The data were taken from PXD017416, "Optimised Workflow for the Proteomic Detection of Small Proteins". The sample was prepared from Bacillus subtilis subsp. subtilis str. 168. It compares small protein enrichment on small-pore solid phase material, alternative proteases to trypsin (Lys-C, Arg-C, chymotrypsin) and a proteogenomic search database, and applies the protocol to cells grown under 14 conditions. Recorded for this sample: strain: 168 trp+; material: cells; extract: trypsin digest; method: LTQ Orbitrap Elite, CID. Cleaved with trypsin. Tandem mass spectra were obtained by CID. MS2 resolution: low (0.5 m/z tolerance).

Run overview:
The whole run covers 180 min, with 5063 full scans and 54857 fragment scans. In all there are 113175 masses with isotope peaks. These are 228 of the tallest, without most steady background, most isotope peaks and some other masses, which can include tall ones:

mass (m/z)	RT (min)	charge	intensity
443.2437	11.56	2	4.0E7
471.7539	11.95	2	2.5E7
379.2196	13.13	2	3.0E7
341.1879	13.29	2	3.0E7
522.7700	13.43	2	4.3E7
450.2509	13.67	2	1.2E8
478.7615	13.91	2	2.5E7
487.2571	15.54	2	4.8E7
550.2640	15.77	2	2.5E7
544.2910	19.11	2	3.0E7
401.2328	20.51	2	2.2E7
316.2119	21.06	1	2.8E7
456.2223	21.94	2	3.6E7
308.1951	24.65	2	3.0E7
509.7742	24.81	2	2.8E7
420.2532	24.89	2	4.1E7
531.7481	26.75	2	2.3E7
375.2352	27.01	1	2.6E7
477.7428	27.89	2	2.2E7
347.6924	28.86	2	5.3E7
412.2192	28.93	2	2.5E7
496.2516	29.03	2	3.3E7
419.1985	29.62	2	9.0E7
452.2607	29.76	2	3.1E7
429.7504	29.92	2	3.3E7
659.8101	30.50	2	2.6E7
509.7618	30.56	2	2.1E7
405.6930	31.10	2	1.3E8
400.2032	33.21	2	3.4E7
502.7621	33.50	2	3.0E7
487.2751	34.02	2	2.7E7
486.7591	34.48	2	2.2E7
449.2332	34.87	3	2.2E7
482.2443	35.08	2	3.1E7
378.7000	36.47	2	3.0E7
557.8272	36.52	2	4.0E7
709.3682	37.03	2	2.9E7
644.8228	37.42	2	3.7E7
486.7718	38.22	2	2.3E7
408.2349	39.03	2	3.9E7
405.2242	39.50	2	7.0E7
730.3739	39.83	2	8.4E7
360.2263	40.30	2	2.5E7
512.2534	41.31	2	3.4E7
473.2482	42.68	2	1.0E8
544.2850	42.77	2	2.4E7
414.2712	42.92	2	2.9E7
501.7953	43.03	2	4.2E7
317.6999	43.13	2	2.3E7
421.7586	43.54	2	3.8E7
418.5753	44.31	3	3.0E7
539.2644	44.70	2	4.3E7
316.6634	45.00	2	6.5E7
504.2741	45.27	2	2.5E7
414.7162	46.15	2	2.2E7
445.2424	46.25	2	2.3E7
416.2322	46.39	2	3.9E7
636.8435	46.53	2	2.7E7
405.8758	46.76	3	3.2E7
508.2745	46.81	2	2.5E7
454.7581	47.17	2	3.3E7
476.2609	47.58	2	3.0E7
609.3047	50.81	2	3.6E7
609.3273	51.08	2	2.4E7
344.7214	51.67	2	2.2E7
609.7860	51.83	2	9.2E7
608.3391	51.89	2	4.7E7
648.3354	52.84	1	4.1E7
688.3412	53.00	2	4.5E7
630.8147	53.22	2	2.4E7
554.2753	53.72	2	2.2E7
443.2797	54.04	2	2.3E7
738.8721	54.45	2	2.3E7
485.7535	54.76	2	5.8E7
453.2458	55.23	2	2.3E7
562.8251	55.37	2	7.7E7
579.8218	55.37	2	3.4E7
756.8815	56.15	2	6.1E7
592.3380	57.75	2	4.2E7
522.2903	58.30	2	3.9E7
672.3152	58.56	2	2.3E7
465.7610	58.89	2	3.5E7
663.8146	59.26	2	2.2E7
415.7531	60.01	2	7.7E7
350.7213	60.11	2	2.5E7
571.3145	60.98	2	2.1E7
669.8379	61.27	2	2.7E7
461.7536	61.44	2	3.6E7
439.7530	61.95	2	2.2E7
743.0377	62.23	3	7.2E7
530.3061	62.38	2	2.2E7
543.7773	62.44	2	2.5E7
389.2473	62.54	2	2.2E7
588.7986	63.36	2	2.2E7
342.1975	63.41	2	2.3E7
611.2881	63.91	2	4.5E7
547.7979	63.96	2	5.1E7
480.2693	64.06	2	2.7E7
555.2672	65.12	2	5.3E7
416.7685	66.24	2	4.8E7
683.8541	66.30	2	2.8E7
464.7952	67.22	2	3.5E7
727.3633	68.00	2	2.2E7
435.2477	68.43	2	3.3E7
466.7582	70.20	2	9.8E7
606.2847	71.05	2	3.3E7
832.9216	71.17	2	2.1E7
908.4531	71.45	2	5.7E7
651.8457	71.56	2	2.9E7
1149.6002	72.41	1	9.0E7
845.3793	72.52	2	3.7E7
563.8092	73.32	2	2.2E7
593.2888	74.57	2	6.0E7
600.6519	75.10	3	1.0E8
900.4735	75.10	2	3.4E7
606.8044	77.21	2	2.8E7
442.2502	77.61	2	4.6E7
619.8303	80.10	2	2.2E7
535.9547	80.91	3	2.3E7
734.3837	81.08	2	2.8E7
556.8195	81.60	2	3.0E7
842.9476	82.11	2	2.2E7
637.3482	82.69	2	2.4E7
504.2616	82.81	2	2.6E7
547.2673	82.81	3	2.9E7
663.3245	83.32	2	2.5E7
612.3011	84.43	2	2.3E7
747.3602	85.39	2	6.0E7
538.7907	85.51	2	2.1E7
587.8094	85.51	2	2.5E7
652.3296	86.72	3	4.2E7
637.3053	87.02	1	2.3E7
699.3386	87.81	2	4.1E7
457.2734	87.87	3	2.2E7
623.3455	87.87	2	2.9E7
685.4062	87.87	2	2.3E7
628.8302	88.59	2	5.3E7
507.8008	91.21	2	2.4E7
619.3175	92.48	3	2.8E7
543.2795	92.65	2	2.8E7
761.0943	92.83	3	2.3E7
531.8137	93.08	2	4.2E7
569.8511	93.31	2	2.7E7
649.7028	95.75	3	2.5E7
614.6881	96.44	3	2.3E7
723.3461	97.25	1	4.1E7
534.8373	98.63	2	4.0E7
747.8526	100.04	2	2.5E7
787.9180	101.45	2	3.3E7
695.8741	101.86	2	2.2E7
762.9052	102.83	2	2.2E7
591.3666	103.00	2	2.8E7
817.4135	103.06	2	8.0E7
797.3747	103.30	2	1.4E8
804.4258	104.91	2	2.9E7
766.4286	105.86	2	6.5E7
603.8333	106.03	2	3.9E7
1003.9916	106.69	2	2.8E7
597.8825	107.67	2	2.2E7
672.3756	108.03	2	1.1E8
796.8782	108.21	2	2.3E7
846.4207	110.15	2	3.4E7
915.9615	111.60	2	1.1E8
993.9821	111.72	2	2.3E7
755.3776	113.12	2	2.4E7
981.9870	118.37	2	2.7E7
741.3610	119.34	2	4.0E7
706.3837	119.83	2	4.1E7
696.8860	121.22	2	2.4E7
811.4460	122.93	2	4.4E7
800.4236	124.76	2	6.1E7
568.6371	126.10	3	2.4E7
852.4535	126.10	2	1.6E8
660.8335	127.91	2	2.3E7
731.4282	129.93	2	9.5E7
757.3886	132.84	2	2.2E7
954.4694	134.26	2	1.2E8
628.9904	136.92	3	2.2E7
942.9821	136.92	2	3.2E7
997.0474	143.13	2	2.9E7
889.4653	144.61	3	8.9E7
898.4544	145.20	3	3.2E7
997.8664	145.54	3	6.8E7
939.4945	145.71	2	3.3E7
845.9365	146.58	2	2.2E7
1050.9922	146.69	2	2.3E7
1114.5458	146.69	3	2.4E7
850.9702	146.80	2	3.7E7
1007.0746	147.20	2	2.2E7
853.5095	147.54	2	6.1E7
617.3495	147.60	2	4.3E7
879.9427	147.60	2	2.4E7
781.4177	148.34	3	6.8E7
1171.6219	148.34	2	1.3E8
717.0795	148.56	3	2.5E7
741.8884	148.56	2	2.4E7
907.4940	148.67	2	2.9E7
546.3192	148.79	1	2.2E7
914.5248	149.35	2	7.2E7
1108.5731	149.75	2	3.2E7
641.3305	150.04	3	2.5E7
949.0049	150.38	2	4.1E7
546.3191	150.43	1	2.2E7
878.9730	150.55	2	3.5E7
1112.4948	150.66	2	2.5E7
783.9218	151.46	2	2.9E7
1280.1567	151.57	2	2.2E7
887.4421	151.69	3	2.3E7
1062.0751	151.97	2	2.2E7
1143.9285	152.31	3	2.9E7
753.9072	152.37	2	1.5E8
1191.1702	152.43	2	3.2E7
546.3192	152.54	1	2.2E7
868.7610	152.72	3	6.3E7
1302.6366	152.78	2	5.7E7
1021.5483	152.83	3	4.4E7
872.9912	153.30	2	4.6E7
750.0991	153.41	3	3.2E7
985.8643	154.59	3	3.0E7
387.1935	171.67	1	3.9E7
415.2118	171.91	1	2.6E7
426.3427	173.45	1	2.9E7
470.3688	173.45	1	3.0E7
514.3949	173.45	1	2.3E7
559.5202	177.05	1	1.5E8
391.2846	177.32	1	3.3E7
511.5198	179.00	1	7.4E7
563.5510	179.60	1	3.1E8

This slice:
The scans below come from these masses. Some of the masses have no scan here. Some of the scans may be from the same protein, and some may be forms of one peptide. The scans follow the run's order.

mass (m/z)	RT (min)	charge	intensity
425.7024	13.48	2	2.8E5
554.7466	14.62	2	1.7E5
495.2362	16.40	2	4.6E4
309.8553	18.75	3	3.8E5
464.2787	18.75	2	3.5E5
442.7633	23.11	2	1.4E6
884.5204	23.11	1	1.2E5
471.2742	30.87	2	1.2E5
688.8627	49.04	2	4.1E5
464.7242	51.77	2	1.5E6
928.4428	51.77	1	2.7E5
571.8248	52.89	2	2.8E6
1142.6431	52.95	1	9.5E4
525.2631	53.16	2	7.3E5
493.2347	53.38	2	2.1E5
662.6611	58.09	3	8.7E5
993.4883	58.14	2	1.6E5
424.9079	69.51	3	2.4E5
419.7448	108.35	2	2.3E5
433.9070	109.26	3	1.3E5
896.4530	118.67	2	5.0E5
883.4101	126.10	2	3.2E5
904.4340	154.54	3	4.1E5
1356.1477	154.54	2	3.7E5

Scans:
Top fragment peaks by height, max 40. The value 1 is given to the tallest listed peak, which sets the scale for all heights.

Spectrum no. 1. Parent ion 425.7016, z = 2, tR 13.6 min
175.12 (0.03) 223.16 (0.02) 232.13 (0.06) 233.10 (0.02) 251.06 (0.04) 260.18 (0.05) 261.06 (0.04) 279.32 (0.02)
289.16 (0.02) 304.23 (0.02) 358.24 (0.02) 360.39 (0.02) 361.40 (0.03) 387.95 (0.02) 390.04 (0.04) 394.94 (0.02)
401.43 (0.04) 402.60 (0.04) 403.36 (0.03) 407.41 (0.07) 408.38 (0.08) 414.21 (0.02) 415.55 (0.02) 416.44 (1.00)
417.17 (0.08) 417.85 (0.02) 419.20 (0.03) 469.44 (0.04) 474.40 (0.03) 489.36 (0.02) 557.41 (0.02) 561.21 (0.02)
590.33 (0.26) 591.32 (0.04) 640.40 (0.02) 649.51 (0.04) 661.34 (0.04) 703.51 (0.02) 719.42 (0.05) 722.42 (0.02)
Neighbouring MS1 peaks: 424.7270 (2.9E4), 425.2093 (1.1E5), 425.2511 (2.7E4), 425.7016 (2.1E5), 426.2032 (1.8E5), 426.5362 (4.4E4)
Match: MEVTENK
Est. probability: 0.90
From: Citrate/2-methylcitrate dehydratase (mmgE, P45859)
What each peak is:
- 719.42: y6
- 590.33: y5 or b5
- 416.44: prec-H2O++

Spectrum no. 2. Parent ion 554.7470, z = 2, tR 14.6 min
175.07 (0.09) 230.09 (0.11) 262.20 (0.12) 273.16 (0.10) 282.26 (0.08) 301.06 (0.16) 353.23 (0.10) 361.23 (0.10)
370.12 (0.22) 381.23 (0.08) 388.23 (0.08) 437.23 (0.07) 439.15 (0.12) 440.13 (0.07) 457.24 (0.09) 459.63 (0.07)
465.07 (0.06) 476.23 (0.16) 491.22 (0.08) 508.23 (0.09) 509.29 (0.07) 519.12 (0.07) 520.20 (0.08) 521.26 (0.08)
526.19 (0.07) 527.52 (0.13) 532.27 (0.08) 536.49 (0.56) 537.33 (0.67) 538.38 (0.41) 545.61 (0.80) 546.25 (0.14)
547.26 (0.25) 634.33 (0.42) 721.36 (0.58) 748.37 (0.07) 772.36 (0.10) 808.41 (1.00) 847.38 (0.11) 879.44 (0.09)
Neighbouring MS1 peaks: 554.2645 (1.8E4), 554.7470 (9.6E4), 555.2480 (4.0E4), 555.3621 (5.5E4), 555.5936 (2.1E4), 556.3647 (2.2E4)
Match: N[Deamidated]GGASSSADVSR
Est. probability: 0.98
From: ATP-dependent protease ATPase subunit ClpY (clpY, P39778)
What each peak is:
- 175.07: y1
- 262.20: y2
- 361.23: y3
- 476.23: y4
- 547.26: y5
- 634.33: y6
- 721.36: y7
- 808.41: y8
- 879.44: y9
- 230.09: b3
- 301.06: b4
- 388.23: b5
- 748.37: b9
- 847.38: b10
- 370.12: b5-H2O
- 457.24: b6-H2O
- 273.16: a4
- 545.61: prec-H2O++

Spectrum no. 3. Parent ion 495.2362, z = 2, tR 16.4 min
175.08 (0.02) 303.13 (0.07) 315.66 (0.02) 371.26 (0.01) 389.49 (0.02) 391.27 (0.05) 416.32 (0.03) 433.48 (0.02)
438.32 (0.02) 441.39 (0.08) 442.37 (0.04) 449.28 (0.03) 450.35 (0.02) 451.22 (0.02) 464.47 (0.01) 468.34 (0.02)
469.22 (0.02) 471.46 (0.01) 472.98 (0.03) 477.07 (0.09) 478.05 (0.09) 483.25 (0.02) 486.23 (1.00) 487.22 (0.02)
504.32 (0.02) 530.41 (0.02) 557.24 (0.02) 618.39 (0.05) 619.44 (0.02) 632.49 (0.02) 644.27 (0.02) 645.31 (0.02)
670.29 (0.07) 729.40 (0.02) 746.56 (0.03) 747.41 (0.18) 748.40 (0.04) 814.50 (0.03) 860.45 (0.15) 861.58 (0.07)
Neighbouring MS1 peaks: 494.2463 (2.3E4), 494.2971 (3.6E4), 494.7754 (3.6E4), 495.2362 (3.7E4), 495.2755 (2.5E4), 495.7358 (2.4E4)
Match: QDTDNIGAR
Est. probability: 0.99
From: ATP-dependent protease ATPase subunit ClpY (clpY, P39778)
What each peak is:
- 175.08: y1
- 303.13: y3
- 416.32: y4
- 530.41: y5
- 746.56: y7
- 670.29: b6-NH3
- 486.23: prec-H2O++

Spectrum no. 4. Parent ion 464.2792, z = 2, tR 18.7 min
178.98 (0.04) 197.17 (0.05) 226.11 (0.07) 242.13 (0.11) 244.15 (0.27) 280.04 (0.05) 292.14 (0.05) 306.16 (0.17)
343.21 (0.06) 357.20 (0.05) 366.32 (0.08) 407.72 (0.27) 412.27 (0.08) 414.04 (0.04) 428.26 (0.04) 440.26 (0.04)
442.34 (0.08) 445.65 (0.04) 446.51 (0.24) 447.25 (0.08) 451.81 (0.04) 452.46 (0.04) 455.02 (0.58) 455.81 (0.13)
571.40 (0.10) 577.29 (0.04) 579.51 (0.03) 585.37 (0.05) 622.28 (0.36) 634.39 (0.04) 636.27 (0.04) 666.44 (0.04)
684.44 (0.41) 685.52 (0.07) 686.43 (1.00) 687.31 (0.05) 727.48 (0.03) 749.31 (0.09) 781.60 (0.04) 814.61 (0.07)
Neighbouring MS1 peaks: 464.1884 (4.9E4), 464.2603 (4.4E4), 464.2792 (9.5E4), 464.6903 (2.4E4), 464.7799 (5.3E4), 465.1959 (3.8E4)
Match: LKDEVVPK
Est. probability: 0.99
From: ATP-dependent protease ATPase subunit ClpY (clpY, P39778)
What each peak is:
- 244.15: y2
- 343.21: y3
- 442.34: y4
- 571.40: y5
- 686.43: y6
- 814.61: y7
- 407.72: y7++
- 242.13: b2
- 357.20: b3
- 585.37: b5
- 684.44: b6
- 781.60: b7
- 226.11: y2-H2O
- 666.44: b6-H2O
- 455.02: prec-H2O++
- 685.52: b6 iso1
- 687.31: y6 iso1

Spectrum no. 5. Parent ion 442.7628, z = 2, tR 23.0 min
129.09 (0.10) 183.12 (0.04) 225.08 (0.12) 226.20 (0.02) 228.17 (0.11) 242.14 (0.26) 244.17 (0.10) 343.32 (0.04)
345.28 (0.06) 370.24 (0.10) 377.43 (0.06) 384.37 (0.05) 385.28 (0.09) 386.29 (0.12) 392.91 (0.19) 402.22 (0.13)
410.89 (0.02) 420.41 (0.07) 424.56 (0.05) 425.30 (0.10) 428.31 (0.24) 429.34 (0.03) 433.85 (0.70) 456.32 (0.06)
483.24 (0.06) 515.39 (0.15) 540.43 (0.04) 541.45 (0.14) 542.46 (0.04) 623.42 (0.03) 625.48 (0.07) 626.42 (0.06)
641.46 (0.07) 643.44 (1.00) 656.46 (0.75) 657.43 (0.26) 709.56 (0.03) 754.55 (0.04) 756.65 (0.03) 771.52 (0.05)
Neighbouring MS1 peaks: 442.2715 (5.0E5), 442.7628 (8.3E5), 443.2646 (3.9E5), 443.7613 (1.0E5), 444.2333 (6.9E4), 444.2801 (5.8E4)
Match: IQQIGTPK
Est. probability: 0.99
From: Oligosaccharides import ATP-binding protein MsmX (msmX, P94360)
What each peak is:
- 244.17: y2
- 345.28: y3
- 402.22: y4
- 515.39: y5
- 643.44: y6
- 771.52: y7
- 386.29: y7++
- 242.14: b2
- 370.24: b3
- 483.24: b4
- 540.43: b5
- 641.46: b6
- 129.09: y1-H2O
- 384.37: y4-H2O
- 385.28: y4-NH3
- 625.48: y6-H2O
- 225.08: b2-NH3
- 623.42: b6-H2O
- 433.85: prec-H2O++

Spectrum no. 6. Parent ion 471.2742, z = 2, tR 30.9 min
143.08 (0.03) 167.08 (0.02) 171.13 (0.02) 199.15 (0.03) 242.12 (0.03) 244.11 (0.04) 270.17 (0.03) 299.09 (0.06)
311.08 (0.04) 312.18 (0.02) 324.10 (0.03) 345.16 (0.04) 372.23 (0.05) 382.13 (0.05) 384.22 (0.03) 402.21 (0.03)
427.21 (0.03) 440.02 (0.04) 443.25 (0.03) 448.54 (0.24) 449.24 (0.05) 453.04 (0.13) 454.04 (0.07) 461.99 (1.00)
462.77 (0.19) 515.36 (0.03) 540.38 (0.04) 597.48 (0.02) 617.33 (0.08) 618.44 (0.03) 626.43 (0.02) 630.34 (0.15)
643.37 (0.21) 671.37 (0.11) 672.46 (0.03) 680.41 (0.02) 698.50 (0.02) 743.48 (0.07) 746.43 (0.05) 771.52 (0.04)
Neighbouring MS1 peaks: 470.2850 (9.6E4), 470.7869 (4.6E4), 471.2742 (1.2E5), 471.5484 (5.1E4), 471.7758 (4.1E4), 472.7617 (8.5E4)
Against scan 5, this peptide measures about 57.02 Da heavier. The peaks in common include scan 5's y2, y3, y4, y5, y6 and y7. Moved by the same mass: scan 5's b2 to 299.09, b3 to 427.21, b4 to 540.38, b6 to 698.50.
Match: [Carbamidomethyl]-IQQIGTPK
Est. probability: 0.90
From: Oligosaccharides import ATP-binding protein MsmX (msmX, P94360)
What each peak is:
- 244.11: y2
- 345.16: y3
- 402.21: y4
- 515.36: y5
- 643.37: y6
- 771.52: y7
- 171.13: b1
- 299.09: b2
- 427.21: b3
- 540.38: b4
- 698.50: b6
- 384.22: y4-H2O
- 680.41: b6-H2O
- 143.08: a1
- 461.99: prec-H2O++

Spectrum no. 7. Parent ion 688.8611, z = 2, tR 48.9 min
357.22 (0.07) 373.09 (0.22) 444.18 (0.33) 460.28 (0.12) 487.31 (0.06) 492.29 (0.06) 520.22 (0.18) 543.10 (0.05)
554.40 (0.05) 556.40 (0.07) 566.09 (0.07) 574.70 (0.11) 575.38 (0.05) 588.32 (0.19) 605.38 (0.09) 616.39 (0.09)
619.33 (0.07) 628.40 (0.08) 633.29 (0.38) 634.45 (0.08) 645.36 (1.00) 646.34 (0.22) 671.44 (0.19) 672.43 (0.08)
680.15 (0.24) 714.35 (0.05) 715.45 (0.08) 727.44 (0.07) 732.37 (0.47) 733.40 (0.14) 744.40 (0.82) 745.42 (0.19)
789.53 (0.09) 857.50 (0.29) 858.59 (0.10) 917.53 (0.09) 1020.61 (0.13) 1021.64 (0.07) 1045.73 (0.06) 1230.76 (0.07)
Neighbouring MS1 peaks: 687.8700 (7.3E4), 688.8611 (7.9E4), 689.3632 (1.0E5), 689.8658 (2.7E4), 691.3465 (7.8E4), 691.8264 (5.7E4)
Match: LDQYIVGQQNAK
Est. probability: 0.99
From: ATP-dependent protease ATPase subunit ClpY (clpY, P39778)
What each peak is:
- 460.28: y4
- 588.32: y5
- 645.36: y6
- 744.40: y7
- 857.50: y8
- 1020.61: y9
- 574.70: y10++
- 357.22: b3
- 520.22: b4
- 633.29: b5
- 732.37: b6
- 789.53: b7
- 917.53: b8
- 1045.73: b9
- 1230.76: b11
- 628.40: y6-NH3
- 727.44: y7-NH3
- 616.39: b5-NH3
- 714.35: b6-H2O
- 715.45: b6-NH3
- 492.29: a4
- 605.38: a5
- 680.15: prec-H2O++
- 634.45: b5 iso1
- 646.34: y6 iso1
- 733.40: b6 iso1
- 745.42: y7 iso1
- 858.59: y8 iso1
- 1021.64: y9 iso1

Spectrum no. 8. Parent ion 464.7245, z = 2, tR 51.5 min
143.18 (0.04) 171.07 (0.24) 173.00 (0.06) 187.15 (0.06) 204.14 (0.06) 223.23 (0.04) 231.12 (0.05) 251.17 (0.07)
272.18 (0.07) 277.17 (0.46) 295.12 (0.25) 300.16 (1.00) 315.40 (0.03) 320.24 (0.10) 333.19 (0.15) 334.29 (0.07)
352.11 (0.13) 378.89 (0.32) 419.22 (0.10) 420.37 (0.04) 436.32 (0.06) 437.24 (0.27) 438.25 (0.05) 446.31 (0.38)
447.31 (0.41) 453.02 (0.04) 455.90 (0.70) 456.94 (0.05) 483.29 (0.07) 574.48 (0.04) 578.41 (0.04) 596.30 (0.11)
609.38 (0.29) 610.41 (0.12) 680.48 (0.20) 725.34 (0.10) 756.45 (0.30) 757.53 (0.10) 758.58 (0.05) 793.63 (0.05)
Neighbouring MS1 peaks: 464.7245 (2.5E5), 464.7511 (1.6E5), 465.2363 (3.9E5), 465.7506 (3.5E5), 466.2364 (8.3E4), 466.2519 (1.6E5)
Match: GDFYIEGK
Est. probability: 0.99
From: Oligosaccharides import ATP-binding protein MsmX (msmX, P94360)
What each peak is:
- 204.14: y2
- 333.19: y3
- 446.31: y4
- 609.38: y5
- 756.45: y6
- 378.89: y6++
- 436.32: y7++
- 173.00: b2
- 320.24: b3
- 483.29: b4
- 596.30: b5
- 725.34: b6
- 187.15: y2-NH3
- 578.41: b5-H2O
- 455.90: prec-H2O++
- 610.41: y5 iso1
- 757.53: y6 iso1

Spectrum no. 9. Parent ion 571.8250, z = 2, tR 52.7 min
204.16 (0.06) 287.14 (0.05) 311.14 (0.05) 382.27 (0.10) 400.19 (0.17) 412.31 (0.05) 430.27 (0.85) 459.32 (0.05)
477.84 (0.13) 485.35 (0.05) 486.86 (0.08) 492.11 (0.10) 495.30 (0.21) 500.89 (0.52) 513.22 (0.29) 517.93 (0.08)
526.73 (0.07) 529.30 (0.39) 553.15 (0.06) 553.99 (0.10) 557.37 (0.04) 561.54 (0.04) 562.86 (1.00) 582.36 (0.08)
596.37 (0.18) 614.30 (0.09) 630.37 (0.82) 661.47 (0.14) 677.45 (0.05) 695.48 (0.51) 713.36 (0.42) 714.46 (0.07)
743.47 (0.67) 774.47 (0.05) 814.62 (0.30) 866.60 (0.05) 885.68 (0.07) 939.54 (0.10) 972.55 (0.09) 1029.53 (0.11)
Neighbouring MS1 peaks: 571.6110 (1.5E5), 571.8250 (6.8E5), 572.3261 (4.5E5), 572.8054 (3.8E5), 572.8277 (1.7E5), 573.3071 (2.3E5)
Match: IGSAALTVPEGK
Est. probability: 0.99
From: Oligosaccharides import ATP-binding protein MsmX (msmX, P94360)
What each peak is:
- 204.16: y2
- 430.27: y4
- 529.30: y5
- 630.37: y6
- 743.47: y7
- 814.62: y8
- 972.55: y10
- 486.86: y10++
- 1029.53: y11
- 400.19: b5
- 513.22: b6
- 614.30: b7
- 713.36: b8
- 939.54: b10
- 412.31: y4-H2O
- 477.84: y10-H2O++
- 311.14: b4-H2O
- 382.27: b5-H2O
- 495.30: b6-H2O
- 596.37: b7-H2O
- 695.48: b8-H2O
- 485.35: a6
- 562.86: prec-H2O++
- 714.46: b8 iso1

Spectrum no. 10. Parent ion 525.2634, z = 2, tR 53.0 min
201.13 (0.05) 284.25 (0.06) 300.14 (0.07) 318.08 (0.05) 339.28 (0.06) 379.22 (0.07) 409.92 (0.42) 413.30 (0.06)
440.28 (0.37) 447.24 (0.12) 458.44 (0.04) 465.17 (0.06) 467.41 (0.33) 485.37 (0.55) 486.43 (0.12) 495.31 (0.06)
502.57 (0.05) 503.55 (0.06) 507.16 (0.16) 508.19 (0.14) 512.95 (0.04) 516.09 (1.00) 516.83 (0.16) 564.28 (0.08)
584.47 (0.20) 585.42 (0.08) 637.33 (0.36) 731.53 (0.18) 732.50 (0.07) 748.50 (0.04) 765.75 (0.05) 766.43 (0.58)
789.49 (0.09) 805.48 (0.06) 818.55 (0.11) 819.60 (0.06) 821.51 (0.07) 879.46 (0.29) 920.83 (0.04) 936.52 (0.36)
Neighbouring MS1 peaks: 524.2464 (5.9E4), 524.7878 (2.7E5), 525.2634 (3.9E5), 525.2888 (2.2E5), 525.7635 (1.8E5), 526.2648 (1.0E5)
Match: LGLEEETMK
Est. probability: 0.99
From: HPr kinase/phosphorylase (hprK, O34483)
What each peak is:
- 379.22: y3
- 637.33: y5
- 766.43: y6
- 879.46: y7
- 440.28: y7++
- 936.52: y8
- 284.25: b3
- 413.30: b4
- 748.50: y6-H2O
- 516.09: prec-H2O++

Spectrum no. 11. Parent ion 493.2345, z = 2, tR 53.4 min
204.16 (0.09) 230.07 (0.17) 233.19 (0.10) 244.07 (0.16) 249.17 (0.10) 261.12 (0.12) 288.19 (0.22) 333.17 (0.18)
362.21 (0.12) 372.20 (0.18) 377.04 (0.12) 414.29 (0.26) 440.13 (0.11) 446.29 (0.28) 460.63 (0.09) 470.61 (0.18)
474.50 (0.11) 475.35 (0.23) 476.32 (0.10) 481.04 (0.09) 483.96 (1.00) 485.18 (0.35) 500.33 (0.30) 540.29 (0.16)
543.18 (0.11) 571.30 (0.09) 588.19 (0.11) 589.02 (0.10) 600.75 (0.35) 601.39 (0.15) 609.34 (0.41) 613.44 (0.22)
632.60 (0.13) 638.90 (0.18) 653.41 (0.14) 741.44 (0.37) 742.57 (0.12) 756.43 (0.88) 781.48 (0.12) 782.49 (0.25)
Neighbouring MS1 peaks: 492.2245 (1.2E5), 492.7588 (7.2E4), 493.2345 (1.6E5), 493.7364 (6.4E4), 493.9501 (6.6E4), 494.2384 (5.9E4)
Against scan 8, this peptide measures about 57.02 Da heavier. The peaks in common include that scan's y2, y3, y4, y5 and y6. Moved by the same mass: that scan's b2 to 230.07, b3 to 377.04, b4 to 540.29, b5 to 653.41, b6 to 782.49.
Match: [Carbamidomethyl]-GDFYIEGK
Est. probability: 0.70
From: Oligosaccharides import ATP-binding protein MsmX (msmX, P94360), if the peptide is right
What each peak is:
- 204.16: y2
- 333.17: y3
- 446.29: y4
- 609.34: y5
- 756.43: y6
- 230.07: b2
- 377.04: b3
- 540.29: b4
- 653.41: b5
- 782.49: b6
- 483.96: prec-H2O++

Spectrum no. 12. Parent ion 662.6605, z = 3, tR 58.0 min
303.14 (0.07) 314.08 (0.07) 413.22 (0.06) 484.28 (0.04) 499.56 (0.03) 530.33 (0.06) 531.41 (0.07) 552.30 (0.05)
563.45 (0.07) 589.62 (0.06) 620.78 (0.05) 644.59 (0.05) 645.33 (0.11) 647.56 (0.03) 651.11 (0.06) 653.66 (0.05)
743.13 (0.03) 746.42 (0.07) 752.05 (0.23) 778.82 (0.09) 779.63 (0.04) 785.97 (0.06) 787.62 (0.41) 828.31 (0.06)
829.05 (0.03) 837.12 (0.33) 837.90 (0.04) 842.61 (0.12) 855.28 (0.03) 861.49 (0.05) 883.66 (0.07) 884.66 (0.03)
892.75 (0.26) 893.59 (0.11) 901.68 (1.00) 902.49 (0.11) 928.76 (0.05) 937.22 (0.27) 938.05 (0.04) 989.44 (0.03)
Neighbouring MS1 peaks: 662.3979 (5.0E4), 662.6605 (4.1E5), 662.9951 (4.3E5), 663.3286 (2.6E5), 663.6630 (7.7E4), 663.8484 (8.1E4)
Relative to scan 3, the neutral mass is about 996.50 Da heavier. The peaks in common include that scan's y3, y5 and y7.
Match: IAEVAYHVNQDTDNIGAR
Est. probability: 0.99
From: ATP-dependent protease ATPase subunit ClpY (clpY, P39778)
What each peak is:
- 303.14: y3
- 530.33: y5
- 645.33: y6
- 746.42: y7
- 861.49: y8
- 989.44: y9
- 552.30: y10++
- 752.05: y13++
- 787.62: y14++
- 837.12: y15++
- 901.68: y16++
- 937.22: y17++
- 314.08: b3
- 413.22: b4
- 484.28: b5
- 563.45: b10++
- 620.78: b11++
- 785.97: b14++
- 842.61: b15++
- 778.82: y14-NH3++ or y14-H2O++
- 892.75: y16-H2O++ or y16-NH3++

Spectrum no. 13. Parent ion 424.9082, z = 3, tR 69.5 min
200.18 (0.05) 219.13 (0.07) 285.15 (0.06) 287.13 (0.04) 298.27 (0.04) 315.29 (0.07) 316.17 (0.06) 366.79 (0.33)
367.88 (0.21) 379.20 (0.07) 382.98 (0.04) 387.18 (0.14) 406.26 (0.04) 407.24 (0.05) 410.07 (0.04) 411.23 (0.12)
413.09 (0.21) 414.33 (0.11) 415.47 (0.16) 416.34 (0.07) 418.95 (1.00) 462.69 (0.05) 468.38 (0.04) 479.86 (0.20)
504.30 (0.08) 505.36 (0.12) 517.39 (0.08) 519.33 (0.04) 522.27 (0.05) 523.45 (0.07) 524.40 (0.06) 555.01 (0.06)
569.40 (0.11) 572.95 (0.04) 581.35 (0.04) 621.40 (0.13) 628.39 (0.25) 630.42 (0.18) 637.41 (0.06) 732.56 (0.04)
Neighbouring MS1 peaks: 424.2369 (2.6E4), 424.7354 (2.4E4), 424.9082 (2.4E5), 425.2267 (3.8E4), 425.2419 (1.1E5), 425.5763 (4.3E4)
Match: QWILYTHIAK
Est. probability: 0.99
From: Uncharacterized protein YusU (yusU, O32187)
What each peak is:
- 468.38: y4
- 569.40: y5
- 285.15: y5++
- 732.56: y6
- 366.79: y6++
- 479.86: y8++
- 572.95: y9++
- 315.29: b2
- 200.18: y2-H2O
- 411.23: b3-NH3
- 287.13: a2
- 418.95: prec-H2O+++

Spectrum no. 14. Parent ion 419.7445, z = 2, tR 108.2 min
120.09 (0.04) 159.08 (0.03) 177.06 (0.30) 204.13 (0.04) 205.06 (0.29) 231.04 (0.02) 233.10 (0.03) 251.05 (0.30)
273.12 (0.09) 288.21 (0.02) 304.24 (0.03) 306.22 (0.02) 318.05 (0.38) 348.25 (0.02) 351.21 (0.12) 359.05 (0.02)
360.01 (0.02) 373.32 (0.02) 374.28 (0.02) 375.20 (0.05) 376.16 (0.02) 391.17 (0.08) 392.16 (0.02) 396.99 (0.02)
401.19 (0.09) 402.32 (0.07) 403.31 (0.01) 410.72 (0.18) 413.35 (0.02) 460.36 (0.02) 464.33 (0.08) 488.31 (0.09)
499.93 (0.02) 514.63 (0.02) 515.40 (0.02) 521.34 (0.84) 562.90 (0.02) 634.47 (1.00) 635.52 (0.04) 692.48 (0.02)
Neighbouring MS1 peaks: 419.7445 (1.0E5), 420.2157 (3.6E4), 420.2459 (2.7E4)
Match: GFLGIFGK
Est. probability: 0.99
From: RNA-binding protein KhpB (khpB, Q01620)
What each peak is:
- 204.13: y2
- 351.21: y3
- 464.33: y4
- 521.34: y5
- 634.47: y6
- 391.17: y7++
- 205.06: b2
- 375.20: b4
- 488.31: b5
- 177.06: a2
- 460.36: a5
- 318.05: b3 or y6++
- 410.72: prec-H2O++
- 120.09: immonium F

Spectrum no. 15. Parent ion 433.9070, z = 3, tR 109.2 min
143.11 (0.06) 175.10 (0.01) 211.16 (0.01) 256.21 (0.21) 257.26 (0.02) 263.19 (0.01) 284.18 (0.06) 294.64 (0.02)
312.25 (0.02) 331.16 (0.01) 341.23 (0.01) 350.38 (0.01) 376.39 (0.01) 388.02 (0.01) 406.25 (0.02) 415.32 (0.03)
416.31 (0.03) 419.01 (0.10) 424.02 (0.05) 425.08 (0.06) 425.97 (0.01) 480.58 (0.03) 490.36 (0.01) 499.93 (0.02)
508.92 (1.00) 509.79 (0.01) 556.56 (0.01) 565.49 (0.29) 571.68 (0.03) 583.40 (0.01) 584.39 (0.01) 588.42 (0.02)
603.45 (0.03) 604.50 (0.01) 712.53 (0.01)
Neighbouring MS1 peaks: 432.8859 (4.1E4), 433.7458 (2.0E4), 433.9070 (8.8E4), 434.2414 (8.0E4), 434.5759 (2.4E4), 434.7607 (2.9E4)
Match: [Carbamidomethyl]-ILGLEEYLHR
Est. probability: 0.70
From: Oligosaccharides import ATP-binding protein MsmX (msmX, P94360), if the peptide is right
What each peak is:
- 312.25: y2
- 588.42: y4
- 424.02: y6++
- 508.92: y8++
- 565.49: y9++
- 284.18: b2
- 583.40: b5
- 499.93: y8-H2O++
- 143.11: a1
- 256.21: a2

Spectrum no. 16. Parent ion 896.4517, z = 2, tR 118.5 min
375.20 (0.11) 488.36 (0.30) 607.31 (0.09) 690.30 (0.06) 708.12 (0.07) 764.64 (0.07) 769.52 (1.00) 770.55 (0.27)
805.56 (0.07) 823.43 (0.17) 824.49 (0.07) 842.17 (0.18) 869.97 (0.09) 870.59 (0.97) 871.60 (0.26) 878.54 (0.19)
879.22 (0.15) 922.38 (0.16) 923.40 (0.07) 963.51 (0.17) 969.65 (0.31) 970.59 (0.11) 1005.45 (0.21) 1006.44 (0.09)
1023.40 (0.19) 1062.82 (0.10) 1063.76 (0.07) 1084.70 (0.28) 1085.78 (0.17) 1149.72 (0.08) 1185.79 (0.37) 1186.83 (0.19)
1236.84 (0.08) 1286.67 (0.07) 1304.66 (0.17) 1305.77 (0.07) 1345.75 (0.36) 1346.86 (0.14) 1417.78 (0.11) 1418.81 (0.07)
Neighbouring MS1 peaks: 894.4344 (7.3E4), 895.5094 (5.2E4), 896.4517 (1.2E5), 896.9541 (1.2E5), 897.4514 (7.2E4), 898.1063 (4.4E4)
Match: MDSLC[Carbamidomethyl]TDVTPAIILSR
Est. probability: 0.99
From: HPr kinase/phosphorylase (hprK, O34483)
What each peak is:
- 375.20: y3
- 488.36: y4
- 769.52: y7
- 870.59: y8
- 969.65: y9
- 1084.70: y10
- 1185.79: y11
- 1345.75: y12
- 607.31: b5
- 708.12: b6
- 823.43: b7
- 922.38: b8
- 1023.40: b9
- 1304.66: b12
- 1417.78: b13
- 764.64: y14-H2O++
- 690.30: b6-H2O
- 1005.45: b9-H2O
- 1286.67: b12-H2O
- 770.55: y7 iso1
- 824.49: b7 iso1
- 871.60: y8 iso1
- 923.40: b8 iso1
- 970.59: y9 iso1
- 1006.44: b9-H2O iso1
- 1085.78: y10 iso1
- 1186.83: y11 iso1
- 1305.77: b12 iso1
- 1346.86: y12 iso1
- 1418.81: b13 iso1

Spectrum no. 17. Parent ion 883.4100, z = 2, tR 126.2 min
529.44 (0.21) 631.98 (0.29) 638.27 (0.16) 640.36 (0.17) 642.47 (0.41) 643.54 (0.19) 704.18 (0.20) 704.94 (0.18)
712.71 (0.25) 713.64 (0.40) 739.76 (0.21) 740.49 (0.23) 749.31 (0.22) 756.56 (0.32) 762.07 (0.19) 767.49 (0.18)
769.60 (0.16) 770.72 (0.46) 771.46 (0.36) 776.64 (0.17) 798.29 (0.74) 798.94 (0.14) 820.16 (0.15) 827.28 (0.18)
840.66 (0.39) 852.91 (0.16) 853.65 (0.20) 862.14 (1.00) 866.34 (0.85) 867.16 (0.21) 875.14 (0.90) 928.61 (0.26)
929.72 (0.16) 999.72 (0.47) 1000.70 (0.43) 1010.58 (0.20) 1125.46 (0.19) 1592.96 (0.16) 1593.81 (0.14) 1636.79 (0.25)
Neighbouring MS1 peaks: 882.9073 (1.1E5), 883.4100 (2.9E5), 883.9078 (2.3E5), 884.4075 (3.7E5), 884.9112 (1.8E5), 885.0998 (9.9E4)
Match: no peptide assigned

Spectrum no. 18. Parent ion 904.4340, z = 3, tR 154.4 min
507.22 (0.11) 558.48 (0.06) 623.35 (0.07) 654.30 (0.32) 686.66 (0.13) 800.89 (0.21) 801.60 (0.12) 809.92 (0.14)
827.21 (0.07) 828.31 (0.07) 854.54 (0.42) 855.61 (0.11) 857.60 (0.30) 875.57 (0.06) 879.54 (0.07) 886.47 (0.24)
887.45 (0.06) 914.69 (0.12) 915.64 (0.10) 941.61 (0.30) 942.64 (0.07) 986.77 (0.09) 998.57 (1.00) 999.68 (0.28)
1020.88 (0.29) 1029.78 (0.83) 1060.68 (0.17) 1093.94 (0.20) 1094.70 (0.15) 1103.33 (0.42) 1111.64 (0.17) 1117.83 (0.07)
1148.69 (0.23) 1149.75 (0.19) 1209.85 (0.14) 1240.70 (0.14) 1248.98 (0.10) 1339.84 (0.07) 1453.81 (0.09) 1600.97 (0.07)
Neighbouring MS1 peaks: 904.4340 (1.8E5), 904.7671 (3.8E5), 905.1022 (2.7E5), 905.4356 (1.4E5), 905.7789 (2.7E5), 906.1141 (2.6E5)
Match: DVYEFPENVFVGGFIGSPAMNFFK
Est. probability: 0.99
From: Oligosaccharides import ATP-binding protein MsmX (msmX, P94360)
What each peak is:
- 854.54: y7
- 941.61: y8
- 998.57: y9
- 1111.64: y10
- 809.92: y15++
- 1029.78: y19++
- 1103.33: y20++
- 1248.98: y22++
- 507.22: b4
- 654.30: b5
- 1240.70: b10
- 1339.84: b11
- 1453.81: b13
- 800.89: b14++
- 857.60: b15++
- 1209.85: b22++
- 855.61: y7 iso1
- 942.64: y8 iso1
- 999.68: y9 iso1

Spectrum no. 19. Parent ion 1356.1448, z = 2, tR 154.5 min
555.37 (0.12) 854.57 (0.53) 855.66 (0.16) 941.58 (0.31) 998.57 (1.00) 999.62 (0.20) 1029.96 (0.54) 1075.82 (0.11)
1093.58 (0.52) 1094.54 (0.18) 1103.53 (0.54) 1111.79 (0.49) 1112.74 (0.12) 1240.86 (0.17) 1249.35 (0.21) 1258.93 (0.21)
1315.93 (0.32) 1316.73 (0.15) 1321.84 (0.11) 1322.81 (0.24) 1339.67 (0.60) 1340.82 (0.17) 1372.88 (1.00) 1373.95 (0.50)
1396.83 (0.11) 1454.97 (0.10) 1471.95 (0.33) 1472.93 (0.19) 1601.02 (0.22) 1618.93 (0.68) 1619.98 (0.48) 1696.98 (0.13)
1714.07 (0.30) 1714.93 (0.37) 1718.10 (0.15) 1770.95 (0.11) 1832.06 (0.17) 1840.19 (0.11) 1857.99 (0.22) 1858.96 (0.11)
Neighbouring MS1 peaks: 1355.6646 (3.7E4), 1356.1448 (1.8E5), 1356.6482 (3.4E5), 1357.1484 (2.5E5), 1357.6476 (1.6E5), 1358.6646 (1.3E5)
The same neutral mass as scan 18, in a different charge state and at about the same time. Shared peaks include scan 18's b11, y7, y8, y9, y10, y19++, y20++ and y22++.
Match: DVYEFPENVFVGGFIGSPAMNFFK
Est. probability: 0.99
From: Oligosaccharides import ATP-binding protein MsmX (msmX, P94360)
What each peak is:
- 555.37: y4
- 854.57: y7
- 941.58: y8
- 998.57: y9
- 1111.79: y10
- 1258.93: y11
- 1315.93: y12
- 1372.88: y13
- 1471.95: y14
- 1618.93: y15
- 1718.10: y16
- 1832.06: y17
- 1029.96: y19++
- 1103.53: y20++
- 1249.35: y22++
- 1093.58: b9
- 1339.67: b11
- 1396.83: b12
- 1714.07: b15
- 1770.95: b16
- 1857.99: b17
- 1454.97: y14-NH3
- 1321.84: b11-H2O
- 1322.81: b11-NH3
- 1696.98: b15-NH3
- 1840.19: b17-H2O
- 1240.86: b10 or y11-H2O
- 1601.02: b14 or y15-H2O
- 855.66: y7 iso1
- 999.62: y9 iso1
- 1094.54: b9 iso1
- 1112.74: y10 iso1
- 1340.82: b11 iso1
- 1373.95: y13 iso1
- 1472.93: y14 iso1
- 1619.98: y15 iso1
- 1714.93: b15 iso1
- 1858.96: b17 iso1

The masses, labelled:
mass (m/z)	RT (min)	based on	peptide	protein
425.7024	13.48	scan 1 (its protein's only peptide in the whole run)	MEVTENK	mmgE (rests on one peptide)
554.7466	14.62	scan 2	N[Deamidated]GGASSSADVSR	clpY
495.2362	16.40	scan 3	QDTDNIGAR	clpY
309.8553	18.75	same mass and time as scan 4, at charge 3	LKDEVVPK	clpY
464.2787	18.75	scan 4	LKDEVVPK	clpY
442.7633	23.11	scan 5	IQQIGTPK	msmX
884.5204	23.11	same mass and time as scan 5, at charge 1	IQQIGTPK	msmX
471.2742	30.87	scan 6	[Carbamidomethyl]-IQQIGTPK	msmX
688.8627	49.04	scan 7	LDQYIVGQQNAK	clpY
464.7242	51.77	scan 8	GDFYIEGK	msmX
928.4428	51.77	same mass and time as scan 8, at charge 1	GDFYIEGK	msmX
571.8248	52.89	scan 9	IGSAALTVPEGK	msmX
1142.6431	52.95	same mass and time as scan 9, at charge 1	IGSAALTVPEGK	msmX
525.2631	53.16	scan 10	LGLEEETMK	hprK
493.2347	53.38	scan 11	[Carbamidomethyl]-GDFYIEGK (uncertain)	msmX, if the peptide is right
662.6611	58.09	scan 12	IAEVAYHVNQDTDNIGAR	clpY
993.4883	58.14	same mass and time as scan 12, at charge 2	IAEVAYHVNQDTDNIGAR	clpY
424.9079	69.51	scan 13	QWILYTHIAK	yusU
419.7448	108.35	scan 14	GFLGIFGK	khpB
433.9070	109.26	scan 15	[Carbamidomethyl]-ILGLEEYLHR (uncertain)	msmX, if the peptide is right
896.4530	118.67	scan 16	MDSLC[Carbamidomethyl]TDVTPAIILSR	hprK
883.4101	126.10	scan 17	unassigned	-
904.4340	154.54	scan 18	DVYEFPENVFVGGFIGSPAMNFFK	msmX
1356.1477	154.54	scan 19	DVYEFPENVFVGGFIGSPAMNFFK	msmX

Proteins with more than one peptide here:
- Scans 2, 3, 4, 7 and 12: 5 peptides of ATP-dependent protease ATPase subunit ClpY (clpY, P39778). These scans cover residues 15-26, 46-53, 287-298 and 400-417 of its 467 residues.
- Scans 5, 6, 8, 9, 18 and 19: 4 peptides of Oligosaccharides import ATP-binding protein MsmX (msmX, P94360). These scans cover residues 59-66, 213-244 and 254-265 of its 365 residues. Scans 11 and 15 may belong here too.
- Scans 10 and 16: 2 peptides of HPr kinase/phosphorylase (hprK, O34483). These scans cover residues 75-90 and 244-252 of its 310 residues.